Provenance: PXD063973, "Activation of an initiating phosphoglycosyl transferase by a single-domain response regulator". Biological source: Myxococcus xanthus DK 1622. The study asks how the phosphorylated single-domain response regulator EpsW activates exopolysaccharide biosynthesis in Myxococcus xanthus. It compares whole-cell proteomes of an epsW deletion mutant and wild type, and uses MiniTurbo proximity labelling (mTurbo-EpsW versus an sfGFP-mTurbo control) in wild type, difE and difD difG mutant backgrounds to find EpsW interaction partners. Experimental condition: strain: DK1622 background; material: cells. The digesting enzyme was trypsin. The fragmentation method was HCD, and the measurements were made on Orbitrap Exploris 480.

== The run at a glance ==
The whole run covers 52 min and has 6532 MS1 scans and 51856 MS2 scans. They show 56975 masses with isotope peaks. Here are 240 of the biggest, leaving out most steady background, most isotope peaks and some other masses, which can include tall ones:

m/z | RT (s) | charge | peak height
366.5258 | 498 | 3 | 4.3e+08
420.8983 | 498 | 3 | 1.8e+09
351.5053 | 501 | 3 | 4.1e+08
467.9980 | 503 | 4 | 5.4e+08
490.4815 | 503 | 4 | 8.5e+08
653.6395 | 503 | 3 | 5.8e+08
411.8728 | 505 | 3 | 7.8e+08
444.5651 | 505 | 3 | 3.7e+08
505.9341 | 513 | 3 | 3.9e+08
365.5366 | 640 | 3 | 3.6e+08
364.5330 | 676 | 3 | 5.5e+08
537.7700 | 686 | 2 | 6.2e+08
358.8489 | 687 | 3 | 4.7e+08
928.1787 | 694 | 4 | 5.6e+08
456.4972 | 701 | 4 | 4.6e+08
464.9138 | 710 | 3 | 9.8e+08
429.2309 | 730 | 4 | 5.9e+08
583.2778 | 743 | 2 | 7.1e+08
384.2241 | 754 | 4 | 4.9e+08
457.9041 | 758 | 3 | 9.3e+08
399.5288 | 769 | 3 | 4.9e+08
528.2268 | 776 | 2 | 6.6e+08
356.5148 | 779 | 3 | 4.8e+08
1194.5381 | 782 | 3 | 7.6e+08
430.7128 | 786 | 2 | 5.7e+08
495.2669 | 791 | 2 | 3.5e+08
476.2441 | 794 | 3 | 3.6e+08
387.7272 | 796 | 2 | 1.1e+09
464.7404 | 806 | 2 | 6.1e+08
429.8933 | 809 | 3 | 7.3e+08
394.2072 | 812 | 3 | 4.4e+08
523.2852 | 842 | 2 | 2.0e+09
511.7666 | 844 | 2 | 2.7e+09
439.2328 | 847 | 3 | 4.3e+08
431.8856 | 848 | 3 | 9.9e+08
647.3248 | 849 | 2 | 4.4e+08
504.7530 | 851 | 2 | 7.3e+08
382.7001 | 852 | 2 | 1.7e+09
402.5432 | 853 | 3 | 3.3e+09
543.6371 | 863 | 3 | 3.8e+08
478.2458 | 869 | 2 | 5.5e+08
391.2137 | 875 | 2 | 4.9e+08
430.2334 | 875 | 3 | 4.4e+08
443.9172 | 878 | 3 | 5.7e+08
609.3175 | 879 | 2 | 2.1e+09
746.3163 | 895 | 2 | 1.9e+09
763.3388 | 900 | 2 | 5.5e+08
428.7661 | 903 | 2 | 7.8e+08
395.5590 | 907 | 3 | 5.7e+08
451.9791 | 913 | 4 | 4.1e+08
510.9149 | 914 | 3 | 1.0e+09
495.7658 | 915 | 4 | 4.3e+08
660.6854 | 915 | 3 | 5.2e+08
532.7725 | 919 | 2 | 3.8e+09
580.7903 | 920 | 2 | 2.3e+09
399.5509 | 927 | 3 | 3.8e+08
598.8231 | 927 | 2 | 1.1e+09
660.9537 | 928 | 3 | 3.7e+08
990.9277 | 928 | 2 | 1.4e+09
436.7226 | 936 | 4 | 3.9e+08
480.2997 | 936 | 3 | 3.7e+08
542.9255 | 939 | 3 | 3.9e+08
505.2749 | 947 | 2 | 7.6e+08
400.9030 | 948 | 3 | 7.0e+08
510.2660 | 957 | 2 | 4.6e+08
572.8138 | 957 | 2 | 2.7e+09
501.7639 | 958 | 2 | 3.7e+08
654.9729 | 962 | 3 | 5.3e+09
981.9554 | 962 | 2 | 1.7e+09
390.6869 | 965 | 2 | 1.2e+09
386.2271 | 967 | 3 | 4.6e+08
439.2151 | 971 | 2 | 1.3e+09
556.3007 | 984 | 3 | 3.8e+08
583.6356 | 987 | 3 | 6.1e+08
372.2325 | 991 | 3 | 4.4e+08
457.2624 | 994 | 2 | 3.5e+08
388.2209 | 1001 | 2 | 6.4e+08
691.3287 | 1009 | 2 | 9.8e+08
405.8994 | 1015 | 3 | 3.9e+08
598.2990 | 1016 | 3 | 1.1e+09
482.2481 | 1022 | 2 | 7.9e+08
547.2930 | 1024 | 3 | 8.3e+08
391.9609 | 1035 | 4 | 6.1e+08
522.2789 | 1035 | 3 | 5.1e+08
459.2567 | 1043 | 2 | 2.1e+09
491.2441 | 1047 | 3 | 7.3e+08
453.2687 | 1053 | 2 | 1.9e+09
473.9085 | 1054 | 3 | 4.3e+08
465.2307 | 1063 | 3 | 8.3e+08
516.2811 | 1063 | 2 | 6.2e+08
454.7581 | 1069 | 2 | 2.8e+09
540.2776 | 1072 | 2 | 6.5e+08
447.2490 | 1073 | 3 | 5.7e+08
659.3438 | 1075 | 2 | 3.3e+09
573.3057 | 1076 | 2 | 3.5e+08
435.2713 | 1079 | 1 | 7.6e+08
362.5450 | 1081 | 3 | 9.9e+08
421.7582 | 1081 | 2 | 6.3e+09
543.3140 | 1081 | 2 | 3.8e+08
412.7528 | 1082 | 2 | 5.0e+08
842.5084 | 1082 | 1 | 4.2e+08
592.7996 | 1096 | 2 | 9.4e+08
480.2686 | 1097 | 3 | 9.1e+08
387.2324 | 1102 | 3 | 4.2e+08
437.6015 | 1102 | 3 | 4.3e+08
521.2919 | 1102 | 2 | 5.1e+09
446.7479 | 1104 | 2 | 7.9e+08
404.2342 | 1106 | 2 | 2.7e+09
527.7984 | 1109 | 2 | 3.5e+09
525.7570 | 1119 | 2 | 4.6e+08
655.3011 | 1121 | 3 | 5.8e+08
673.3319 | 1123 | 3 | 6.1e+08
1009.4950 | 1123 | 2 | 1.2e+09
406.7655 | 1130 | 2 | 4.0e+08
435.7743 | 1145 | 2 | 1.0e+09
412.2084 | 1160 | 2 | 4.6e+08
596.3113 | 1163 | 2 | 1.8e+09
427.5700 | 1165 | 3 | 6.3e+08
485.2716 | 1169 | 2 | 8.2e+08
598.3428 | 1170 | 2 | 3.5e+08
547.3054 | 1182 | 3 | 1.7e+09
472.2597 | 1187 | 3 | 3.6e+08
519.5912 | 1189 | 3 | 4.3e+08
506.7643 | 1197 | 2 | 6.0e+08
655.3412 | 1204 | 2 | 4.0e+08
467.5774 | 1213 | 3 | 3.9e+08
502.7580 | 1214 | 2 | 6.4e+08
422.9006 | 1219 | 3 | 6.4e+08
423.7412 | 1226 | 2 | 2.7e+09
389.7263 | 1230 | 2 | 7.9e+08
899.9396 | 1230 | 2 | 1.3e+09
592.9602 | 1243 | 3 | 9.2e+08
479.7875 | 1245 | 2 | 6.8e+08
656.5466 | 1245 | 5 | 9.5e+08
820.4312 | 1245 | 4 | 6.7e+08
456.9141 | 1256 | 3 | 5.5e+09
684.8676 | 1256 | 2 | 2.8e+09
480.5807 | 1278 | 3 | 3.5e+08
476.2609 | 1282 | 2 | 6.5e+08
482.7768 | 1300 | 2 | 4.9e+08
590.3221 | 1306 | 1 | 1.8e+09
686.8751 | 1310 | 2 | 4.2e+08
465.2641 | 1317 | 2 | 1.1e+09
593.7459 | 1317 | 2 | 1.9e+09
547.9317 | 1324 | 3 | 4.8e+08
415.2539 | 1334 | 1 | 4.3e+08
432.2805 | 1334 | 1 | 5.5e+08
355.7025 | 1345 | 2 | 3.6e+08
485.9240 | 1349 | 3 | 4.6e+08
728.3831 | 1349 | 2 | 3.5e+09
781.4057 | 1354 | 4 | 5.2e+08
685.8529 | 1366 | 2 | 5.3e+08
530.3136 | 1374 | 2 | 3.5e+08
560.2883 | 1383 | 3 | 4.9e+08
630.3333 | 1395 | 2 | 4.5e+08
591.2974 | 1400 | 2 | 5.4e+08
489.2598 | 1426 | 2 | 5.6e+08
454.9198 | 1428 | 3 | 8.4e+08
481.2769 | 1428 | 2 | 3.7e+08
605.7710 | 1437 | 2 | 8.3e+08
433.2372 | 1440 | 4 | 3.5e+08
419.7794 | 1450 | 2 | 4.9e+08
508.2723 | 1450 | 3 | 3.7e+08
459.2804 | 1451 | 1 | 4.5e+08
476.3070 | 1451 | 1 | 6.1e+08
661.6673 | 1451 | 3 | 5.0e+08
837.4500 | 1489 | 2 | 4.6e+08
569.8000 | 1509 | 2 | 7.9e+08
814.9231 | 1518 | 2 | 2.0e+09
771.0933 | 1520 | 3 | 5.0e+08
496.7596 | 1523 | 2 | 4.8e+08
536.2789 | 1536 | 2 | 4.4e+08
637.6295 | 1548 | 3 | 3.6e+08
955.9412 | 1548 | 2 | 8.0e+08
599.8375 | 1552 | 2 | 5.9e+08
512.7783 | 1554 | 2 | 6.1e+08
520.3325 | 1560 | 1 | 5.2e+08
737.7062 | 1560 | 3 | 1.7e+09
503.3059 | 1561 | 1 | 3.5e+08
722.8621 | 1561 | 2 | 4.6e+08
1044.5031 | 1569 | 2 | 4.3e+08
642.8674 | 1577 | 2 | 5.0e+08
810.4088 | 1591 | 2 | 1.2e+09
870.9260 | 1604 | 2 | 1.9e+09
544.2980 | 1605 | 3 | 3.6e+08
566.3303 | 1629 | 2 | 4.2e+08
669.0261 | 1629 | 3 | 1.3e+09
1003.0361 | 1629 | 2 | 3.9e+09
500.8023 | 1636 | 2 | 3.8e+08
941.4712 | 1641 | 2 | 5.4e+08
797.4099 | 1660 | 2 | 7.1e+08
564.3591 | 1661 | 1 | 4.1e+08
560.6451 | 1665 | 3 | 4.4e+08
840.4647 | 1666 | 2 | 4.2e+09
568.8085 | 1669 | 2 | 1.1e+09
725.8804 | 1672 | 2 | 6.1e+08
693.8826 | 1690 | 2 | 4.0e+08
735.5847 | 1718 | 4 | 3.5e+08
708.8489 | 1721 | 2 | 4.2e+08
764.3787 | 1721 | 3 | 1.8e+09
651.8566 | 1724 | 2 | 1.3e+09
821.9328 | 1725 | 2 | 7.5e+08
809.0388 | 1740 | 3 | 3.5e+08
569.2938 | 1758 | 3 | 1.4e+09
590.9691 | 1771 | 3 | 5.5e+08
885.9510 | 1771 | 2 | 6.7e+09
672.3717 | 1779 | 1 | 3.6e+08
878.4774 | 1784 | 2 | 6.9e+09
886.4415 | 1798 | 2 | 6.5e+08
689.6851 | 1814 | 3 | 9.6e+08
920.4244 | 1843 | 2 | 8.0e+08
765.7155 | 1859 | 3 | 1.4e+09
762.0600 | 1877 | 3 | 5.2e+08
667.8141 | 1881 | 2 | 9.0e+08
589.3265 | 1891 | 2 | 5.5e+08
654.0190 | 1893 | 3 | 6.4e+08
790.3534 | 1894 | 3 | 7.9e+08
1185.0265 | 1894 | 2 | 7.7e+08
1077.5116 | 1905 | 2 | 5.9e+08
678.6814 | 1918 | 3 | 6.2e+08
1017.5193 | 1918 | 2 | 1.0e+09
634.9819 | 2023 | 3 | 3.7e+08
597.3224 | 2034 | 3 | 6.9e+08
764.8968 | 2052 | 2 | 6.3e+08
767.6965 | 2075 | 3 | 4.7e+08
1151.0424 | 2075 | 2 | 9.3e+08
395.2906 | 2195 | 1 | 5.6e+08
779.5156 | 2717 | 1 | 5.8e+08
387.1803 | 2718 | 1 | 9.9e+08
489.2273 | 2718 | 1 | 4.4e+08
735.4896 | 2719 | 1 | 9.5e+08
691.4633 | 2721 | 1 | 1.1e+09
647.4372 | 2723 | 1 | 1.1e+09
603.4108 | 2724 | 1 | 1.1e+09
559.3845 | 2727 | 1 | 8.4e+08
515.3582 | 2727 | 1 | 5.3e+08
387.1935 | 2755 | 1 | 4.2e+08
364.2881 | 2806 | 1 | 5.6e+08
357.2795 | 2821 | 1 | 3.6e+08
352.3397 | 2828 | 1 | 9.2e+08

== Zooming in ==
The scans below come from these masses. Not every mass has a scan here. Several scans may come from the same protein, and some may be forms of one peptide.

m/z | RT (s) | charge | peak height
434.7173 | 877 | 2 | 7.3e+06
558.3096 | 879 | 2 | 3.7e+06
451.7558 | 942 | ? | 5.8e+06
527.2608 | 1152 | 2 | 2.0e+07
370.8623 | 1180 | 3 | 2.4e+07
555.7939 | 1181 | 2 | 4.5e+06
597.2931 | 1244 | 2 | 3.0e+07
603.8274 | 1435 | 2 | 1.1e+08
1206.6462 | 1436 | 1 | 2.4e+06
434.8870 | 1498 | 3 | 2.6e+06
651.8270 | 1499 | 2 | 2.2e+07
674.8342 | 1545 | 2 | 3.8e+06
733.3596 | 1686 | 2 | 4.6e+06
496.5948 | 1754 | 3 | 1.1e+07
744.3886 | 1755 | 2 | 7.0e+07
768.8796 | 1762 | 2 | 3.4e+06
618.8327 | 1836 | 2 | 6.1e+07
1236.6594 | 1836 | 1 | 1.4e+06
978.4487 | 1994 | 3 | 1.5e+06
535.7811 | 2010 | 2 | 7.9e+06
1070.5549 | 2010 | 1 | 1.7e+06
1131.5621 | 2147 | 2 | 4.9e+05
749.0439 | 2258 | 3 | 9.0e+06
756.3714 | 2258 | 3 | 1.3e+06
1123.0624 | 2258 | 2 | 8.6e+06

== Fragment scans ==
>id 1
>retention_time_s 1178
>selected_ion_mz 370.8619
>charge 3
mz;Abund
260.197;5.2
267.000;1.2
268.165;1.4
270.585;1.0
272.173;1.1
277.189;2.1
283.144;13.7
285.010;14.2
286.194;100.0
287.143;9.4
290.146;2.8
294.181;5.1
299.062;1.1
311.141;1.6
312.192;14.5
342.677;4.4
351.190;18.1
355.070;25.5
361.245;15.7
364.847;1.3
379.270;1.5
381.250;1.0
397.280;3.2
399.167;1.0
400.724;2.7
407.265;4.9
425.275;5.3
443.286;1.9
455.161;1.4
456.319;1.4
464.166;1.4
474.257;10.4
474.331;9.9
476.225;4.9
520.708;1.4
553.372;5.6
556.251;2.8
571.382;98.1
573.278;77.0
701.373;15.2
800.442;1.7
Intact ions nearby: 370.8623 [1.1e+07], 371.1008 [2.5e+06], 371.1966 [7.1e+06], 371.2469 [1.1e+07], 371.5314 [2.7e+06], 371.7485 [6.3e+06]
Assigned peaks:
  290.146 y2 +DR
  476.225 y3 +W
  573.278 y4 +P
  287.143 y4++
  701.373 y5 +K
  351.190 y5++
  800.442 y6 +V
  400.724 y6++
  474.257 y7++ +F
  311.141 b2 +YF
  556.251 y4-NH3
  342.677 y5-NH3++
  283.144 a2
  399.167 int. PWD
Best match: YFVKPWDR
Conf.: 99%

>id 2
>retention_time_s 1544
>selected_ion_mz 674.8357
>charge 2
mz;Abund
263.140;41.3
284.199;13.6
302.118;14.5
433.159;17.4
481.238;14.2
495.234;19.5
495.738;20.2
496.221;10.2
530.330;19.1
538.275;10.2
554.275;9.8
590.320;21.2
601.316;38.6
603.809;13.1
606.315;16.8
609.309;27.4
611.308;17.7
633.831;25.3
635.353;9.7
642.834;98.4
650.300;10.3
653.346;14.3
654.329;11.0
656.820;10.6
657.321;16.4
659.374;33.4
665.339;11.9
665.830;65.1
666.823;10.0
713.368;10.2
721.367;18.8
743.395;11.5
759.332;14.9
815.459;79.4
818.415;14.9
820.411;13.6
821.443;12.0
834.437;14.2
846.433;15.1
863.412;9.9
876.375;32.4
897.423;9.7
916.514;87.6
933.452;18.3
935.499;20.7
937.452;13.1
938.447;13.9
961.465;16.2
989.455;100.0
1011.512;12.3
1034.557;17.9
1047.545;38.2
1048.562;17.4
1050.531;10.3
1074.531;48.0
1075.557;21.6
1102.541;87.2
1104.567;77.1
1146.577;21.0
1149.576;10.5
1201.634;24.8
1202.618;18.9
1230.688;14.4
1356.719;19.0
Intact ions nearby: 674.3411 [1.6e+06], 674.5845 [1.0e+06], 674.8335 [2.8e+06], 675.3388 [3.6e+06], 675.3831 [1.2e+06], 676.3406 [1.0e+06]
Assigned peaks:
  530.330 y4
  659.374 y5 +E
  815.459 y7 +GV
  916.514 y8 +T
  1047.545 y9 +M
  1104.567 y10 +G
  1201.634 y11 +P
  601.316 y11++
  302.118 b3 +M(+15.99)PG
  433.159 b4 +M
  642.834 precursor-CH4SO++
  665.830 precursor-H2O++
Best match: M(+15.99)PGMTGVELLER
Conf.: 99%

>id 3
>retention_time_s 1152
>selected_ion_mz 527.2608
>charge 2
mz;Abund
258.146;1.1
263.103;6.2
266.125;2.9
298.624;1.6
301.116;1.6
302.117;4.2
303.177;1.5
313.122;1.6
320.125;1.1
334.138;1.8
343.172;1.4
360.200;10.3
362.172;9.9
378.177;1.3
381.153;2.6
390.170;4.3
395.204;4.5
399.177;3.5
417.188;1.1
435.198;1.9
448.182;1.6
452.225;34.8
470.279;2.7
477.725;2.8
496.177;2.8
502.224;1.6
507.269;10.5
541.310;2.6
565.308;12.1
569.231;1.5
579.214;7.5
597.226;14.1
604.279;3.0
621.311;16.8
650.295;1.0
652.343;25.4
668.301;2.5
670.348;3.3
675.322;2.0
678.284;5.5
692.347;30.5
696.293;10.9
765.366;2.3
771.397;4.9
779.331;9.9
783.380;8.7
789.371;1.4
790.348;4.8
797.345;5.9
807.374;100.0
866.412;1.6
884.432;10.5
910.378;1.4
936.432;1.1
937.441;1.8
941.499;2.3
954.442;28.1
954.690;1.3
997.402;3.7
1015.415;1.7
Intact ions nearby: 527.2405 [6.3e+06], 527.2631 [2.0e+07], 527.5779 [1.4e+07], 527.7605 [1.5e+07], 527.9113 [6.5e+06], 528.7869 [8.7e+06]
Assigned peaks:
  303.177 y2 +QR
  360.200 y3 +G
  507.269 y4 +F
  621.311 y5 +N
  692.347 y6 +A
  807.374 y7 +D
  954.442 y8 +F
  477.725 y8++
  362.172 b3 +VFD
  343.172 y3-NH3
  604.279 y5-NH3
  675.322 y6-NH3
  789.371 y7-H2O
  790.348 y7-NH3
  936.432 y8-H2O
  263.103 int. FD
  301.116 int. DAN
  334.138 int. FDA
  448.182 int. FDAN
Best match: VFDANFGQR
Conf.: 99%
Further peaks fit a co-eluting peptide: LGLTEAPTPR [z=2] - y5 541.310, y6 670.348, y7 771.397, y9 941.499

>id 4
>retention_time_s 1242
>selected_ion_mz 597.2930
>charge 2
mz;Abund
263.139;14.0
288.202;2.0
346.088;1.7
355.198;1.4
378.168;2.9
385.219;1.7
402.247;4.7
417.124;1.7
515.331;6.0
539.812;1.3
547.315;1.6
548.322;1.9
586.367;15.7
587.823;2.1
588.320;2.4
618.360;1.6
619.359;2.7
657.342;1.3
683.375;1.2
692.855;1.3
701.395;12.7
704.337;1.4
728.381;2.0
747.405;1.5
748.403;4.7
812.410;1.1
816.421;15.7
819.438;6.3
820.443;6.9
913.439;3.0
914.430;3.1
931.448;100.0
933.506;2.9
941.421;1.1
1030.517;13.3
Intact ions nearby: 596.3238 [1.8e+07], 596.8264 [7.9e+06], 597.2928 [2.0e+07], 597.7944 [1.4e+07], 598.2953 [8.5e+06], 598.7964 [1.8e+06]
Assigned peaks:
  288.202 y2 +LR
  402.247 y3 +N
  515.331 y4 +L
  586.367 y5 +A
  701.395 y6 +D
  816.421 y7 +D
  931.448 y8 +D
  1030.517 y9 +V
  263.139 b2 +YV
  378.168 b3 +D
  385.219 y3-NH3
  913.439 y8-H2O
  914.430 y8-NH3
  346.088 int. DDD
  417.124 int. DDDA
Best match: YVDDDALNLR
Conf.: 99%

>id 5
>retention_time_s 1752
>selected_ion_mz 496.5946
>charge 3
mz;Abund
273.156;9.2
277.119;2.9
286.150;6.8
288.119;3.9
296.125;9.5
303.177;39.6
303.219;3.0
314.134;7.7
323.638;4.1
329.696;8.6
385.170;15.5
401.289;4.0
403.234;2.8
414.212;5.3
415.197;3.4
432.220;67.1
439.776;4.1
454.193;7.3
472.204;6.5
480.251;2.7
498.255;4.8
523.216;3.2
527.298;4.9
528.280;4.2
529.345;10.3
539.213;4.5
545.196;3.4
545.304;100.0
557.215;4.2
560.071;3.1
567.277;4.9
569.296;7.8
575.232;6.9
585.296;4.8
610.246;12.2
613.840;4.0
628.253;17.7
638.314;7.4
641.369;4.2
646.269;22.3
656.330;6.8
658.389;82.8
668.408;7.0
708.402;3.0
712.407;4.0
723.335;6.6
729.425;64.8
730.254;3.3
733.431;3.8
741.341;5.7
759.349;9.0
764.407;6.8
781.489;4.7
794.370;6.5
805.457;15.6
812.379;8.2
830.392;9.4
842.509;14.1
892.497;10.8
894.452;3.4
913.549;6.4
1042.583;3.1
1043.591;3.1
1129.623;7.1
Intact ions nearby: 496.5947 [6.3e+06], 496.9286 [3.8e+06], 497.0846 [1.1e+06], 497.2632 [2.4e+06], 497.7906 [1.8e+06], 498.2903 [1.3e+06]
Assigned peaks:
  303.177 y2 +QR
  432.220 y3 +E
  545.304 y4 +L
  273.156 y4++
  658.389 y5 +L
  329.696 y5++
  729.425 y6 +A
  842.509 y7 +L
  913.549 y8 +A
  1042.583 y9 +E
  1129.623 y10 +S
  613.840 y11++ +P
  575.232 b6
  646.269 b7 +A
  759.349 b8 +L
  830.392 b9 +A
  286.150 y2-NH3
  414.212 y3-H2O
  415.197 y3-NH3
  527.298 y4-H2O
  528.280 y4-NH3
  641.369 y5-NH3
  712.407 y6-NH3
  557.215 b6-H2O
  628.253 b7-H2O
  741.341 b8-H2O
  812.379 b9-H2O
  288.119 int. SEA
  296.125 int. PSE-H2O
  314.134 int. PSE
  385.170 int. PSEA
  498.255 int. PSEAL
  569.296 int. PSEALA
  1043.591 y9 isotope
Best match: SSSPSEALALLEQR
Conf.: 99%

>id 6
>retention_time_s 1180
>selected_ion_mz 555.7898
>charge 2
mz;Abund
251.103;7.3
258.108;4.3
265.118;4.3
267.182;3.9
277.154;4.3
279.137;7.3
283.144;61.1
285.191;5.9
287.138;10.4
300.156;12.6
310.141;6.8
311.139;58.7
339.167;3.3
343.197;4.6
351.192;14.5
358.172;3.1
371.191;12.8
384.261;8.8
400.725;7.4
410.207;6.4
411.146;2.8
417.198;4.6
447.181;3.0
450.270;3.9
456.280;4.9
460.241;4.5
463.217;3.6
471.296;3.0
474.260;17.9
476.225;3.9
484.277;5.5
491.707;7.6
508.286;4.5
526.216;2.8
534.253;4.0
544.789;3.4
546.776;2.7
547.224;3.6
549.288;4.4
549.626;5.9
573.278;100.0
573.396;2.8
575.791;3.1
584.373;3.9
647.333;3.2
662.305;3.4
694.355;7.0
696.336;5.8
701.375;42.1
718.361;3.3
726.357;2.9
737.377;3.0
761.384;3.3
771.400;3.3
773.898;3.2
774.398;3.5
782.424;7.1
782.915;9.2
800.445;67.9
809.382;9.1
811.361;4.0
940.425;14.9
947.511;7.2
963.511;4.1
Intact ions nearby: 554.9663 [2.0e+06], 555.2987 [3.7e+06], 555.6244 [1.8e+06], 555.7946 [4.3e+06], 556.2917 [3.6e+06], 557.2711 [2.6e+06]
Same neutral mass as scan 1, at another charge and at about the same time. Recurring here: that scan's b2, y3, y4, y5, y5++, y6, y6++ and y7++.
Assigned peaks:
  476.225 y3 +WDR
  573.278 y4 +P
  701.375 y5 +K
  351.192 y5++
  800.445 y6 +V
  400.725 y6++
  947.511 y7 +F
  474.260 y7++
  311.139 b2 +YF
  410.207 b3 +V
  782.424 y6-H2O
  283.144 a2
Best match: YFVKPWDR
Conf.: 99%

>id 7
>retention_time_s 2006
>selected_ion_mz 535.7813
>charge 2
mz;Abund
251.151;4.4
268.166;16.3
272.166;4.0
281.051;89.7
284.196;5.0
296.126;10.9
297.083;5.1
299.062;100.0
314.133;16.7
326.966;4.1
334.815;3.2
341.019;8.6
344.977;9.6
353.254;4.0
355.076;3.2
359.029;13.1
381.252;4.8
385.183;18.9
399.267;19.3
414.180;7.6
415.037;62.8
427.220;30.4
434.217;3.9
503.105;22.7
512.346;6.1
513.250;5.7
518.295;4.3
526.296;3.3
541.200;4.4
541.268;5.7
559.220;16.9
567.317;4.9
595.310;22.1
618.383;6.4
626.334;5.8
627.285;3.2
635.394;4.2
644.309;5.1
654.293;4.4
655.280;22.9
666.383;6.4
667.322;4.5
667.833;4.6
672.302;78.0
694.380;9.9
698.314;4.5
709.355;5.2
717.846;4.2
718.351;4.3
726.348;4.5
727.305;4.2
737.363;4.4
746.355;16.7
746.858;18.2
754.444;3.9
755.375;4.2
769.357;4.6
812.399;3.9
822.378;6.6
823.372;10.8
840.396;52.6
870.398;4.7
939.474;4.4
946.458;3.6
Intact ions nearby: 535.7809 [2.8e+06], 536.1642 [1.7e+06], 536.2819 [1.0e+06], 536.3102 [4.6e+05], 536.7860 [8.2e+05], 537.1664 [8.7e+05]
Assigned peaks:
  512.346 y5
  559.220 b5
  672.302 b6 +L
  769.357 b7 +P
  840.396 b8 +A
  939.474 b9 +V
  284.196 y3-H2O
  381.252 y4-H2O
  654.293 b6-H2O
  655.280 b6-NH3
  822.378 b8-H2O
  823.372 b8-NH3
  644.309 a6
  812.399 a8
  268.166 int. PAV
  427.220 int. PSEL
  595.310 int. PSELPA
Best match: MNPSELPAVL
Conf.: 99%

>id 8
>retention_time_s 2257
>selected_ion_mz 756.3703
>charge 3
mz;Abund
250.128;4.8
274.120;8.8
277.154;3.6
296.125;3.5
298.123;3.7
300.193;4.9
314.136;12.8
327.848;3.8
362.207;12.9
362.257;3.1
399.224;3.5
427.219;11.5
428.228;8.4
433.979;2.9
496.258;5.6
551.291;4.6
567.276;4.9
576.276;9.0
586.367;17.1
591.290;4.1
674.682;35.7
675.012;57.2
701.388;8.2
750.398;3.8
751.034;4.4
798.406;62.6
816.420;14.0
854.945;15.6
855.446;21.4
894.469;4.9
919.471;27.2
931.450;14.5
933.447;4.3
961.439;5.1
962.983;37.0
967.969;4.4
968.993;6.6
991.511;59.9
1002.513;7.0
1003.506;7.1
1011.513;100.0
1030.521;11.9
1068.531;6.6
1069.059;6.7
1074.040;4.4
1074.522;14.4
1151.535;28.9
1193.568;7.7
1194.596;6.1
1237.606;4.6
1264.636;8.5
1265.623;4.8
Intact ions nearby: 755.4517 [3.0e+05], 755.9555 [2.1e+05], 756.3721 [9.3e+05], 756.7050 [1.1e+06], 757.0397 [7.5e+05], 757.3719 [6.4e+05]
Relative to scan 4, this peptide measures about 1073.52 Da heavier. The peaks in common include that scan's y5, y6, y7, y8 and y9.
Assigned peaks:
  586.367 y5
  701.388 y6 +D
  816.420 y7 +D
  931.450 y8 +D
  1030.521 y9 +V
  1193.568 y10 +Y
  919.471 y16++
  962.983 y17++ +S
  1011.513 y18++ +P
  1068.531 y19++ +N
  961.439 b9
  1074.522 b10 +L
  1237.606 b11 +Y
  798.406 y7-H2O
  1002.513 y18-H2O++
  933.447 a9
  277.154 int. LY
Best match: MNPSELPAVLYVDDDALNLR + a sodium ion in place of a proton (+21.982 Da) (site open)
Conf.: 90%

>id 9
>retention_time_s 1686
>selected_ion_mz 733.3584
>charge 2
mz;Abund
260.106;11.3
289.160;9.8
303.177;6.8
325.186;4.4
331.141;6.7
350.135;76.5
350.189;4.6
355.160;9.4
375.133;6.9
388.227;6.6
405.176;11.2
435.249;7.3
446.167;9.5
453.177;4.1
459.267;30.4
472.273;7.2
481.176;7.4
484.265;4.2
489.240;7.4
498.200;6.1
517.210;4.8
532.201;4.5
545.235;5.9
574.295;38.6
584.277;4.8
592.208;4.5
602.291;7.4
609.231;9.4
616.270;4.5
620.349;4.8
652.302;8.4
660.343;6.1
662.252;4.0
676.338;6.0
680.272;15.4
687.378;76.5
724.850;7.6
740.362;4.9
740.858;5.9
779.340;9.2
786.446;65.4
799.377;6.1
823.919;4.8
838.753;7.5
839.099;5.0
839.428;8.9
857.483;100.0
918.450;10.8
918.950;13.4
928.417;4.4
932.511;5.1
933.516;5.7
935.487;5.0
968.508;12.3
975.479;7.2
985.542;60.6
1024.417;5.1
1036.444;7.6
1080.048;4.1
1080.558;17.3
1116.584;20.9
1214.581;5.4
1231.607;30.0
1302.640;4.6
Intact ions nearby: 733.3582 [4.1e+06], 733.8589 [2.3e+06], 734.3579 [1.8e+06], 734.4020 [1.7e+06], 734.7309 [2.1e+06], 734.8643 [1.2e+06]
Assigned peaks:
  289.160 y2 +NR
  388.227 y3 +V
  459.267 y4 +A
  574.295 y5 +D
  687.378 y6 +I
  786.446 y7 +V
  857.483 y8 +A
  985.542 y9 +Q
  1116.584 y10 +M
  1231.607 y11 +D
  1302.640 y12 +A
  350.135 b3 +YAD
  481.176 b4 +M
  609.231 b5 +Q
  680.272 b6 +A
  779.340 b7 +V
  968.508 y9-NH3
  484.265 y9-H2O++
  1214.581 y11-NH3
  592.208 b5-NH3
  662.252 b6-H2O
  453.177 a4
  724.850 precursor-NH3++
  260.106 int. MQ
  331.141 int. MQA
  375.133 int. DMQ
  446.167 int. ADMQ
Best match: YADMQAVIDAVNR
Conf.: 99%

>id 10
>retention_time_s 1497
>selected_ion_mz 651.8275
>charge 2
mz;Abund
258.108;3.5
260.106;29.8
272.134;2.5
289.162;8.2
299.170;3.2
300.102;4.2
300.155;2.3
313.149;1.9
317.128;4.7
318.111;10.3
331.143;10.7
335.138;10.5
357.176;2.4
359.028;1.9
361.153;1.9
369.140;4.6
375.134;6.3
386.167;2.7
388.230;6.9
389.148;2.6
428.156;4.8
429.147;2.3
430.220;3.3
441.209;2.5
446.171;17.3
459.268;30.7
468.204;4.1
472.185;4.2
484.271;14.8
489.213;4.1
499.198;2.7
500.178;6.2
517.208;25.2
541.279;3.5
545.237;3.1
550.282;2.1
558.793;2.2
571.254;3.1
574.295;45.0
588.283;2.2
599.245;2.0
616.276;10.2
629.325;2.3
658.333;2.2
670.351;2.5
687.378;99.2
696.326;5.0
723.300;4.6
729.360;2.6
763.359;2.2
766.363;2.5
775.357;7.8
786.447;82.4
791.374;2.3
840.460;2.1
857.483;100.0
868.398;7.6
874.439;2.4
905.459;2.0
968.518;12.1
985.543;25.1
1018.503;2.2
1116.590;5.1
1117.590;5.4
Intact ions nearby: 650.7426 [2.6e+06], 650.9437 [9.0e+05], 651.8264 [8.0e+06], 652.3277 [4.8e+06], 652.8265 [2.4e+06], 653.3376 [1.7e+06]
Compared with scan 9, the neutral mass is about 163.06 Da lighter. The peaks in common include that scan's y3, y4, y5, y6, y7, y8, y9 and y10. Moved by the same mass: scan 9's b4 to 318.111 (b3 here), b5 to 446.171 (b4 here), b6 to 517.208 (b5 here), b7 to 616.276 (b6 here).
Assigned peaks:
  289.162 y2 +NR
  388.230 y3 +V
  459.268 y4 +A
  574.295 y5 +D
  687.378 y6 +I
  786.447 y7 +V
  857.483 y8 +A
  985.543 y9 +Q
  1116.590 y10 +M
  558.793 y10++
  318.111 b3 +ADM
  446.171 b4 +Q
  517.208 b5 +A
  616.276 b6 +V
  729.360 b7 +I
  272.134 y2-NH3
  670.351 y6-NH3
  840.460 y8-NH3
  968.518 y9-NH3
  484.271 y9-H2O++
  550.282 y10-NH3++
  300.102 b3-H2O
  428.156 b4-H2O
  429.147 b4-NH3
  499.198 b5-H2O
  500.178 b5-NH3
  599.245 b6-NH3
  489.213 a5
  588.283 a6
  260.106 int. MQ
  299.170 int. QAV
  300.155 int. IDA
  331.143 int. MQA
  375.134 int. DMQ
  1117.590 y10 isotope
Best match: ADMQAVIDAVNR
Conf.: 99%

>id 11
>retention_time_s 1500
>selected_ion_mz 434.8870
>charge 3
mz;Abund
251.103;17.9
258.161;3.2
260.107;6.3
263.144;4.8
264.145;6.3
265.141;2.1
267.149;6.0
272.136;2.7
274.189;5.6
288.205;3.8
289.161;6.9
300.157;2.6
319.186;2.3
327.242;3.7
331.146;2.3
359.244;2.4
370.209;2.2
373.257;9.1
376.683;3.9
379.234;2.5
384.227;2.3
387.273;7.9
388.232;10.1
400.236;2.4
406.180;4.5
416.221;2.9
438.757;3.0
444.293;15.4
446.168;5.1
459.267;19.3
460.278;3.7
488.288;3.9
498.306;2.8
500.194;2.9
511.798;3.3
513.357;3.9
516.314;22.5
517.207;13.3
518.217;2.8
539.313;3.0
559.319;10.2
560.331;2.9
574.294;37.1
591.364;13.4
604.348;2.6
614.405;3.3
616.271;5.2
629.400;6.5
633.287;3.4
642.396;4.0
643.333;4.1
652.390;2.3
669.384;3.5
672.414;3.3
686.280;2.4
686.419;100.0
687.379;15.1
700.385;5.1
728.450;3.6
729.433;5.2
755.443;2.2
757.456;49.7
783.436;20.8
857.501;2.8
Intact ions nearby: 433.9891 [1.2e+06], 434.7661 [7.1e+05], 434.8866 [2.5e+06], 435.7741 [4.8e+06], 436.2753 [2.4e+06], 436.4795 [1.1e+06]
Same neutral mass as scan 10, at another charge and at about the same time. Shared peaks include that scan's b4, b5, b6, y2, y3, y4, y5 and y6.
Assigned peaks:
  289.161 y2 +NR
  388.232 y3 +V
  459.267 y4 +A
  574.294 y5 +D
  687.379 y6 +I
  446.168 b4
  517.207 b5 +A
  616.271 b6 +V
  272.136 y2-NH3
  300.157 int. IDA
Best match: ADMQAVIDAVNR
Conf.: 99%

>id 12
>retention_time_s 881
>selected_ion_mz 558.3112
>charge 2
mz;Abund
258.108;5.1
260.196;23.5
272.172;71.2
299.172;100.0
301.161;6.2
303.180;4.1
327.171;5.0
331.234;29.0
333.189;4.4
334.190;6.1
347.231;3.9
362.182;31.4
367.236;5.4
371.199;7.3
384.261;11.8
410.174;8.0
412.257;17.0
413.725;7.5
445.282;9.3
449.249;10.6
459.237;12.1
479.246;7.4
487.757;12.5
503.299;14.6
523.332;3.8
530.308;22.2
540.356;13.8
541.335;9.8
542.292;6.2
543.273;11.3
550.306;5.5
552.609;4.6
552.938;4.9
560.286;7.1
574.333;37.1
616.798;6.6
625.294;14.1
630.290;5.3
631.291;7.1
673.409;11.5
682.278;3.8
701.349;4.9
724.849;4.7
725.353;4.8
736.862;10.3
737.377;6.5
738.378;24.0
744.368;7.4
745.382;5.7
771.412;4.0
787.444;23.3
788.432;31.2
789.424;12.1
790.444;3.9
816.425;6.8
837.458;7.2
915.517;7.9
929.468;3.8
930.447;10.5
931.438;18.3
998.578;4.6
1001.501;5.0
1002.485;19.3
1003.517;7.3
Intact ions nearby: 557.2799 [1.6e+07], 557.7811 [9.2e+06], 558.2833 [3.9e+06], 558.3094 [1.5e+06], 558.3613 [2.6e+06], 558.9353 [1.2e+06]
Assigned peaks:
  303.180 y2 +QR
  503.299 y4 +SL
  574.333 y5 +A
  673.409 y6 +V
  787.444 y7 +N
  915.517 y8 +Q
  542.292 b5
  449.249 y8-H2O++
Best match: LSQNVASLQR
Conf.: 90%

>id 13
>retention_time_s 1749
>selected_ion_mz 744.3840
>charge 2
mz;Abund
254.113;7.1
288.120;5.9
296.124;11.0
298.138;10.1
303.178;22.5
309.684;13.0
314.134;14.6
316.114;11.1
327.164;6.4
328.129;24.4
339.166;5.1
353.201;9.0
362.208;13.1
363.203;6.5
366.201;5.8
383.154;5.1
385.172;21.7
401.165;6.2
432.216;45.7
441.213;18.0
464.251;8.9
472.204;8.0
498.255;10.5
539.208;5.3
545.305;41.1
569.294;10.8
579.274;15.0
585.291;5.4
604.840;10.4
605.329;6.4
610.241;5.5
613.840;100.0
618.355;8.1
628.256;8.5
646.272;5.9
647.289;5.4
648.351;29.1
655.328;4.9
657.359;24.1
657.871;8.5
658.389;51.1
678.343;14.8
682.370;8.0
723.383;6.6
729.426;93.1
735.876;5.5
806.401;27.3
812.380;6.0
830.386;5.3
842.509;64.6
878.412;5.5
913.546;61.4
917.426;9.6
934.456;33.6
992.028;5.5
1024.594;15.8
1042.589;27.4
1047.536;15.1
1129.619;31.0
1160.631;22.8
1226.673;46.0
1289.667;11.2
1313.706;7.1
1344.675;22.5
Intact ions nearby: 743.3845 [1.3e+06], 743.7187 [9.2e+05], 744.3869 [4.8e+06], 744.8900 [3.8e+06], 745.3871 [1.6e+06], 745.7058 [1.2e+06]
The same neutral mass as scan 5, at another charge and at about the same time. Shared peaks include that scan's y4, y5, y6, y7, y8, y9, y10 and y11++.
Assigned peaks:
  303.178 y2 +QR
  432.216 y3 +E
  545.305 y4 +L
  658.389 y5 +L
  729.426 y6 +A
  842.509 y7 +L
  913.546 y8 +A
  1042.589 y9 +E
  1129.619 y10 +S
  1226.673 y11 +P
  613.840 y11++
  1313.706 y12 +S
  657.359 y12++
  646.272 b7
  830.386 b9 +LA
  604.840 y11-H2O++
  605.329 y11-NH3++
  648.351 y12-H2O++
  628.256 b7-H2O
  812.380 b9-H2O
  735.876 precursor-NH3++
  288.120 int. SEA
  296.124 int. PSE-H2O
  314.134 int. PSE
  385.172 int. PSEA
  401.165 int. SPSE
  498.255 int. PSEAL
  569.294 int. PSEALA
Best match: SSSPSEALALLEQR
Conf.: 90%

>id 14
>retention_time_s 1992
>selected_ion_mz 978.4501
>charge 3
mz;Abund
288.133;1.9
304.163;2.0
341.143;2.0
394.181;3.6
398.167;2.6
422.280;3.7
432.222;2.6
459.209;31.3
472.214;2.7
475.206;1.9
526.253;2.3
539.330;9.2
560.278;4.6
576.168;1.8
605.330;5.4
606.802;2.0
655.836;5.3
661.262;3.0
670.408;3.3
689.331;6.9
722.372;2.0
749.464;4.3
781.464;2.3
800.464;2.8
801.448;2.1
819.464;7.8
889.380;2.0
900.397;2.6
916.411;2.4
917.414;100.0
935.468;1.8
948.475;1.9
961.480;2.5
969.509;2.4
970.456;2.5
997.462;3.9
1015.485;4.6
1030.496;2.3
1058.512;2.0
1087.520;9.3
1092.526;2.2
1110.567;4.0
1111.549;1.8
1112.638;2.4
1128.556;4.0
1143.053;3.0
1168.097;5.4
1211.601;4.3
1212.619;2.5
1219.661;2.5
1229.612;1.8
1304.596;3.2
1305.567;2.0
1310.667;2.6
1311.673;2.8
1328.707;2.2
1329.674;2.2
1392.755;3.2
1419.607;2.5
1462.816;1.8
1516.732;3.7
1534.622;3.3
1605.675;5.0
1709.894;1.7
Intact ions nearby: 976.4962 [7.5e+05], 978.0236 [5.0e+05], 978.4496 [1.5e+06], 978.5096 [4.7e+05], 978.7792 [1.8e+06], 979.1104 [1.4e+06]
Assigned peaks:
  304.163 y2 +ER
  432.222 y3 +Q
  560.278 y4 +Q
  689.331 y5 +E
  917.414 y7 +PM
  459.209 y7++
  1030.496 y8 +I
  1087.520 y9 +G
  1304.596 y11 +GC(+57.02)
  1419.607 y12 +N(+0.98)
  1534.622 y13 +D
  1605.675 y14 +A
  288.133 b2 +WT
  916.411 b8
  1015.485 b9 +V
  1128.556 b10 +L
  1229.612 b11 +T
  900.397 y7-NH3
  472.214 b4-H2O
  997.462 b9-H2O
  1110.567 b10-H2O
  1211.601 b11-H2O
  1310.667 b12-H2O
  526.253 int. PDDVV
  1311.673 b12-H2O isotope
Best match: WTTTPDDVVLTVADN(+0.98)GC(+57.02)GIPMEQQER
Conf.: 95%

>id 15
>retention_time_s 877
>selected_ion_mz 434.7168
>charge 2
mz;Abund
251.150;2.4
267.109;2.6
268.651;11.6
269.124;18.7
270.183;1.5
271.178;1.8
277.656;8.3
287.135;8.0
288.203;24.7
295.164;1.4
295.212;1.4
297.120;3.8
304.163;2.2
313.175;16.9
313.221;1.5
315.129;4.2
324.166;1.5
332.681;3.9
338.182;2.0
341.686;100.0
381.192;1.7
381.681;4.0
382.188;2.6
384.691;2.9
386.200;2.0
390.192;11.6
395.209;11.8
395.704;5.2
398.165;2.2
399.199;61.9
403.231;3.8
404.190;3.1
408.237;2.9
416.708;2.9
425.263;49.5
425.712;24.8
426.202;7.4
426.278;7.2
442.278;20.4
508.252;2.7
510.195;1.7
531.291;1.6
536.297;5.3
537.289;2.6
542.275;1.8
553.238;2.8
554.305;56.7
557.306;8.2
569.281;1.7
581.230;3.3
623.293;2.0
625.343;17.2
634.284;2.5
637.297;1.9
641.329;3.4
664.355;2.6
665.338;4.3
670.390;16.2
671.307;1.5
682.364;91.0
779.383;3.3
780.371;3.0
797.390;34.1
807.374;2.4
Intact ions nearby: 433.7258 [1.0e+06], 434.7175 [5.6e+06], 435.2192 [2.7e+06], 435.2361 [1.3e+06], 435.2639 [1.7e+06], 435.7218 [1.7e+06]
Assigned peaks:
  288.203 y2 +LR
  425.263 y3 +H
  554.305 y4 +E
  277.656 y4++
  625.343 y5 +A
  313.175 y5++
  682.364 y6 +G
  341.686 y6++
  797.390 y7 +D
  399.199 y7++
  315.129 b4
  581.230 b6 +EH
  271.178 y2-NH3
  408.237 y3-NH3
  536.297 y4-H2O
  268.651 y4-H2O++
  664.355 y6-H2O
  665.338 y6-NH3
  332.681 y6-H2O++
  779.383 y7-H2O
  780.371 y7-NH3
  390.192 y7-H2O++
  297.120 b4-H2O
  287.135 a4
  553.238 a6
  425.712 precursor-H2O++
  426.202 precursor-NH3++
  251.150 int. HL
  267.109 int. EH
Best match: ADGAEHLR
Conf.: 99%

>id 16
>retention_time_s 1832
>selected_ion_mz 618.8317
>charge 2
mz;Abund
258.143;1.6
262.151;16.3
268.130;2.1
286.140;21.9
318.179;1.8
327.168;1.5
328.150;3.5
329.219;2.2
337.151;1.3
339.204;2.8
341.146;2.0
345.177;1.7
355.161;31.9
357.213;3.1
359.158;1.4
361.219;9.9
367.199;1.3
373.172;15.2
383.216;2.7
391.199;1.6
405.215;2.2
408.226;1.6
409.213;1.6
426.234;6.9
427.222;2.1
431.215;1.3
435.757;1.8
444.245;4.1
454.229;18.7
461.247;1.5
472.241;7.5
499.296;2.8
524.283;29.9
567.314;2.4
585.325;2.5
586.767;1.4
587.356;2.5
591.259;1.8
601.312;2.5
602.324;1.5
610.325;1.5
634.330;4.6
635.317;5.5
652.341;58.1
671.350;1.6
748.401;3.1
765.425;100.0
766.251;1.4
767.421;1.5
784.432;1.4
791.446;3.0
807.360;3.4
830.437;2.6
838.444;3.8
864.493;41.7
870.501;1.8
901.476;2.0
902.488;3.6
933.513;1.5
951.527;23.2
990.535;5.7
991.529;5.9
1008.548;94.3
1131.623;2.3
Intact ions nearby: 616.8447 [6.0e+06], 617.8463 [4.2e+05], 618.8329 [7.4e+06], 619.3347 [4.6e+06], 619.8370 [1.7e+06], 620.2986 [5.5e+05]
Assigned peaks:
  262.151 y2 +SR
  361.219 y3 +V
  524.283 y4 +Y
  652.341 y5 +Q
  765.425 y6 +I
  383.216 y6++
  864.493 y7 +V
  951.527 y8 +S
  1008.548 y9 +G
  286.140 b3 +DLG
  373.172 b4 +S
  472.241 b5 +V
  585.325 b6 +I
  634.330 y5-H2O
  635.317 y5-NH3
  748.401 y6-NH3
  933.513 y8-H2O
  990.535 y9-H2O
  991.529 y9-NH3
  268.130 b3-H2O
  355.161 b4-H2O
  454.229 b5-H2O
  567.314 b6-H2O
  258.143 a3
  345.177 a4
  444.245 a5
  610.325 precursor-NH3++
  357.213 int. LGSV
  391.199 int. QYV
  405.215 int. IQY
Best match: DLGSVIQYVSR
Conf.: 99%

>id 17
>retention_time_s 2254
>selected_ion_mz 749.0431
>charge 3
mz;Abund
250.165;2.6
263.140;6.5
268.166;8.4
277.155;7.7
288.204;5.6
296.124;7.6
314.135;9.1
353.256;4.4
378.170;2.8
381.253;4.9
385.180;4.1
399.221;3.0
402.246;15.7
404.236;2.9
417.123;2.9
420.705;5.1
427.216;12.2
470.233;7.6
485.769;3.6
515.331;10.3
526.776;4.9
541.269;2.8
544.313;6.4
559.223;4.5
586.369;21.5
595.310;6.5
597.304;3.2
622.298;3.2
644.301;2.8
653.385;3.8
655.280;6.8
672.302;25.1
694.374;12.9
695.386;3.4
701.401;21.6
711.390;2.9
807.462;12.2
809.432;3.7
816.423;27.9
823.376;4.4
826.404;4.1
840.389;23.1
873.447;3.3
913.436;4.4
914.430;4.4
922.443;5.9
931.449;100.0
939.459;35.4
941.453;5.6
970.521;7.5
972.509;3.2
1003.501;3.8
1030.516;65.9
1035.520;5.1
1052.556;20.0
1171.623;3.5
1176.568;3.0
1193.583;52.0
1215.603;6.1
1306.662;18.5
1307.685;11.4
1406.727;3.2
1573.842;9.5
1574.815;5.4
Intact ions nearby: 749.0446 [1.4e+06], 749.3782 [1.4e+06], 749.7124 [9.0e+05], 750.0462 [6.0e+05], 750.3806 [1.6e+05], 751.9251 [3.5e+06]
Compared with scan 8, this peptide measures about 21.98 Da lighter. Recurring here: that scan's y5, y6, y7, y8, y9 and y10. Moved by the same mass: that scan's b9 to 939.459, b10 to 1052.556, b11 to 1215.603.
Assigned peaks:
  288.204 y2 +LR
  402.246 y3 +N
  515.331 y4 +L
  586.369 y5 +A
  701.401 y6 +D
  816.423 y7 +D
  931.449 y8 +D
  1030.516 y9 +V
  1193.583 y10 +Y
  597.304 y10++
  1306.662 y11 +L
  1573.842 y14 +PAV
  559.223 b5
  672.302 b6 +L
  840.389 b8 +PA
  939.459 b9 +V
  1052.556 b10 +L
  1215.603 b11 +Y
  913.436 y8-H2O
  914.430 y8-NH3
  1176.568 y10-NH3
  694.374 y12-H2O++
  655.280 b6-NH3
  823.376 b8-NH3
  922.443 b9-NH3
  1035.520 b10-NH3
  263.140 int. YV
  268.166 int. PAV
  277.155 int. LY
  296.124 int. PSE-H2O
  314.135 int. PSE
  381.253 int. LPAV
  417.123 int. DDDA
  427.216 int. PSEL
  544.313 int. PAVLY
  595.310 int. PSELPA
Best match: MNPSELPAVLYVDDDALNLR
Conf.: 99%

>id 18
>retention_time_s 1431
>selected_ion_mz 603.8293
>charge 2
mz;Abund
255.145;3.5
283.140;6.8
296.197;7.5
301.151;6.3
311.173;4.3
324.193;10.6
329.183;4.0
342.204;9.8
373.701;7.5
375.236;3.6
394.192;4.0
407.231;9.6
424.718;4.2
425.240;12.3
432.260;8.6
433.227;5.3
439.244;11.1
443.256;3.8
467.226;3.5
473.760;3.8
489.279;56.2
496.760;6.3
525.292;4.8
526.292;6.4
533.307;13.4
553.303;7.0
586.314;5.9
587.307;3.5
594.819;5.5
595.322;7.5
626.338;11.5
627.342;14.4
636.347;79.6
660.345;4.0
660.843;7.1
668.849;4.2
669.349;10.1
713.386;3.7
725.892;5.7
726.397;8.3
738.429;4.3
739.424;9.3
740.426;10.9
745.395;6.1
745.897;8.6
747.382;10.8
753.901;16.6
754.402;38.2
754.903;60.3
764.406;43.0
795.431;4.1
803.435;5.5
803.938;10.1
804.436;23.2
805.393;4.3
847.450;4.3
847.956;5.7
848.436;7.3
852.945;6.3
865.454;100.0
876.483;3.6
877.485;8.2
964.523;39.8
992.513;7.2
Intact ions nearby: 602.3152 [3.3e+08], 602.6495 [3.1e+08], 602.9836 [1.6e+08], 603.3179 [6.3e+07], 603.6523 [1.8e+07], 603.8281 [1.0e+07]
Assigned peaks:
  375.236 y3 +SLR
  432.260 y4 +G
  489.279 y5 +G
  636.347 y6 +F
  764.406 y7 +Q
  865.454 y8 +T
  433.227 y8++
  964.523 y9 +V
  342.204 b3 +ELV
  747.382 y7-NH3
  373.701 y7-H2O++
  847.450 y8-H2O
  424.718 y8-NH3++
  473.760 y9-H2O++
  324.193 b3-H2O
  425.240 b4-H2O
  553.303 b5-H2O
  594.819 precursor-H2O++
  595.322 precursor-NH3++
  311.173 int. VTQ-H2O
  329.183 int. VTQ
Best match: ELVTQFGGSLR
Conf.: 99%
Further peaks fit a co-eluting peptide: NSVGLETLDHLTHNVR [z=3] - b3 301.151, y4 525.292, y5 626.338, y6 739.424, y7 876.483

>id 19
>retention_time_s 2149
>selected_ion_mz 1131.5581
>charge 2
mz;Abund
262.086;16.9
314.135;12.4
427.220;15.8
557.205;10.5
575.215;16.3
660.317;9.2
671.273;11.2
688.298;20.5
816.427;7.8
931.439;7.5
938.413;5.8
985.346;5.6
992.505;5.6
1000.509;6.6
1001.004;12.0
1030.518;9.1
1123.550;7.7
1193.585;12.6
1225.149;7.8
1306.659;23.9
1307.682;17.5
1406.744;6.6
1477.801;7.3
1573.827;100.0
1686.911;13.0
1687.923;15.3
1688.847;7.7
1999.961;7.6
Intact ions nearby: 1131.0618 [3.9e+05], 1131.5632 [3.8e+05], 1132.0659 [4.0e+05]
Assigned peaks:
  816.427 y7
  931.439 y8 +D
  1030.518 y9 +V
  1193.585 y10 +Y
  1306.659 y11 +L
  1573.827 y14 +PAV
  1686.911 y15 +L
  262.086 b2 +M(+15.99)N
  575.215 b5 +PSE
  688.298 b6 +L
  557.205 b5-H2O
  671.273 b6-NH3
  314.135 int. PSE
  427.220 int. PSEL
  1687.923 y15 isotope
Best match: M(+15.99)NPSELPAVLYVDDDALNLR picked at isotope +1
Conf.: 90%

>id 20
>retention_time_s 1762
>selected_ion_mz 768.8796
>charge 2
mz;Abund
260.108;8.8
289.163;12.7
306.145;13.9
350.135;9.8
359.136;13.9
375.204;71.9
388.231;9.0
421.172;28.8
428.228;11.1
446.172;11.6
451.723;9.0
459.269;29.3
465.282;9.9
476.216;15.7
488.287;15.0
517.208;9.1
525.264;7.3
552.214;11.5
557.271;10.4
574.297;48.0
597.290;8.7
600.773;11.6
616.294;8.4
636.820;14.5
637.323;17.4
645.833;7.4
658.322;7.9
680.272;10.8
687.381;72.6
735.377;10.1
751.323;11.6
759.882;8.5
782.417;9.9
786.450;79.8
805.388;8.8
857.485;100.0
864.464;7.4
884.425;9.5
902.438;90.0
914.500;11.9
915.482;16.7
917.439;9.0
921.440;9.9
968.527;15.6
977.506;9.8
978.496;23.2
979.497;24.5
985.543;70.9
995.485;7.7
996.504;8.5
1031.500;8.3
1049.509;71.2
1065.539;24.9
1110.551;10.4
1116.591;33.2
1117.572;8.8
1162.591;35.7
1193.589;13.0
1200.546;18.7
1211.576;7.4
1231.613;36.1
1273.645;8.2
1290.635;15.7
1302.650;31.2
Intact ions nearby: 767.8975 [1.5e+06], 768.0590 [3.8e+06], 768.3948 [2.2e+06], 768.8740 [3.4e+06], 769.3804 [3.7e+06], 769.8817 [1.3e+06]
Against scan 9, the neutral mass is about 71.04 Da heavier. Shared peaks include scan 9's y5, y6, y7, y8, y9, y10, y11 and y12. Moved by the same mass: scan 9's b3 to 421.172 (b4 here), b4 to 552.214 (b5 here), b5 to 680.272 (b6 here).
Assigned peaks:
  289.163 y2 +NR
  388.231 y3 +V
  459.269 y4 +A
  574.297 y5 +D
  687.381 y6 +I
  786.450 y7 +V
  857.485 y8 +A
  985.543 y9 +Q
  1116.591 y10 +M
  1231.613 y11 +D
  1302.650 y12 +A
  306.145 b3 +AYA
  421.172 b4 +D
  552.214 b5 +M
  680.272 b6 +Q
  557.271 y5-NH3
  968.527 y9-NH3
  759.882 precursor-H2O++
  260.108 int. MQ
  350.135 int. YAD
  446.172 int. ADMQ
Best match: AYADMQAVIDAVNR
Conf.: 99%

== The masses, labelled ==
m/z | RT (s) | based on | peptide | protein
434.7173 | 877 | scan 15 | ADGAEHLR | asgA
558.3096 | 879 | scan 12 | LSQNVASLQR | asgA
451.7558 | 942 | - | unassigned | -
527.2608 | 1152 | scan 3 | VFDANFGQR | asgA
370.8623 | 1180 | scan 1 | YFVKPWDR | asgA
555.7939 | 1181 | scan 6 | YFVKPWDR | asgA
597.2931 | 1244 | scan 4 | YVDDDALNLR | asgA
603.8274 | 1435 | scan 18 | ELVTQFGGSLR | asgA
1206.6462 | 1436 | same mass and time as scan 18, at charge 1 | ELVTQFGGSLR | asgA
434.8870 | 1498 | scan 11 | ADMQAVIDAVNR | asgA
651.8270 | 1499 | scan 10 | ADMQAVIDAVNR | asgA
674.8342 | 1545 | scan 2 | M(+15.99)PGMTGVELLER | asgA
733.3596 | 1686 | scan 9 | YADMQAVIDAVNR | asgA
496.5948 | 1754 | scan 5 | SSSPSEALALLEQR | asgA
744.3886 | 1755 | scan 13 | SSSPSEALALLEQR | asgA
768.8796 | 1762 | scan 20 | AYADMQAVIDAVNR | asgA
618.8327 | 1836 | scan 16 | DLGSVIQYVSR | asgA
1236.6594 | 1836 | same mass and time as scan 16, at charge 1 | DLGSVIQYVSR | asgA
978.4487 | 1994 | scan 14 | WTTTPDDVVLTVADN(+0.98)GC(+57.02)GIPMEQQER | asgA
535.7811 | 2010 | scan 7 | MNPSELPAVL | asgA
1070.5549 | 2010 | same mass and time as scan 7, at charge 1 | MNPSELPAVL | asgA
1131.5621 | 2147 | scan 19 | M(+15.99)NPSELPAVLYVDDDALNLR picked at isotope +1 | asgA
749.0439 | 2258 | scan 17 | MNPSELPAVLYVDDDALNLR | asgA
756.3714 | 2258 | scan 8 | MNPSELPAVLYVDDDALNLR with a sodium ion in place of a proton (+21.982 Da); the site is not settled | asgA
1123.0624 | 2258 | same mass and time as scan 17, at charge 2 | MNPSELPAVLYVDDDALNLR | asgA

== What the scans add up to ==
- Scans 1, 2, 3, 4, 5, 6, 7, 8, 9, 10, 11, 12, 13, 14, 15, 16, 17, 18, 19 and 20: 15 peptides of histidine kinase (asgA, Q1D8Y4). These scans cover residues 1-29, 35-48, 61-72, 87-100, 106-113, 167-187, 212-219, 305-330 and 354-364 of its 385 residues.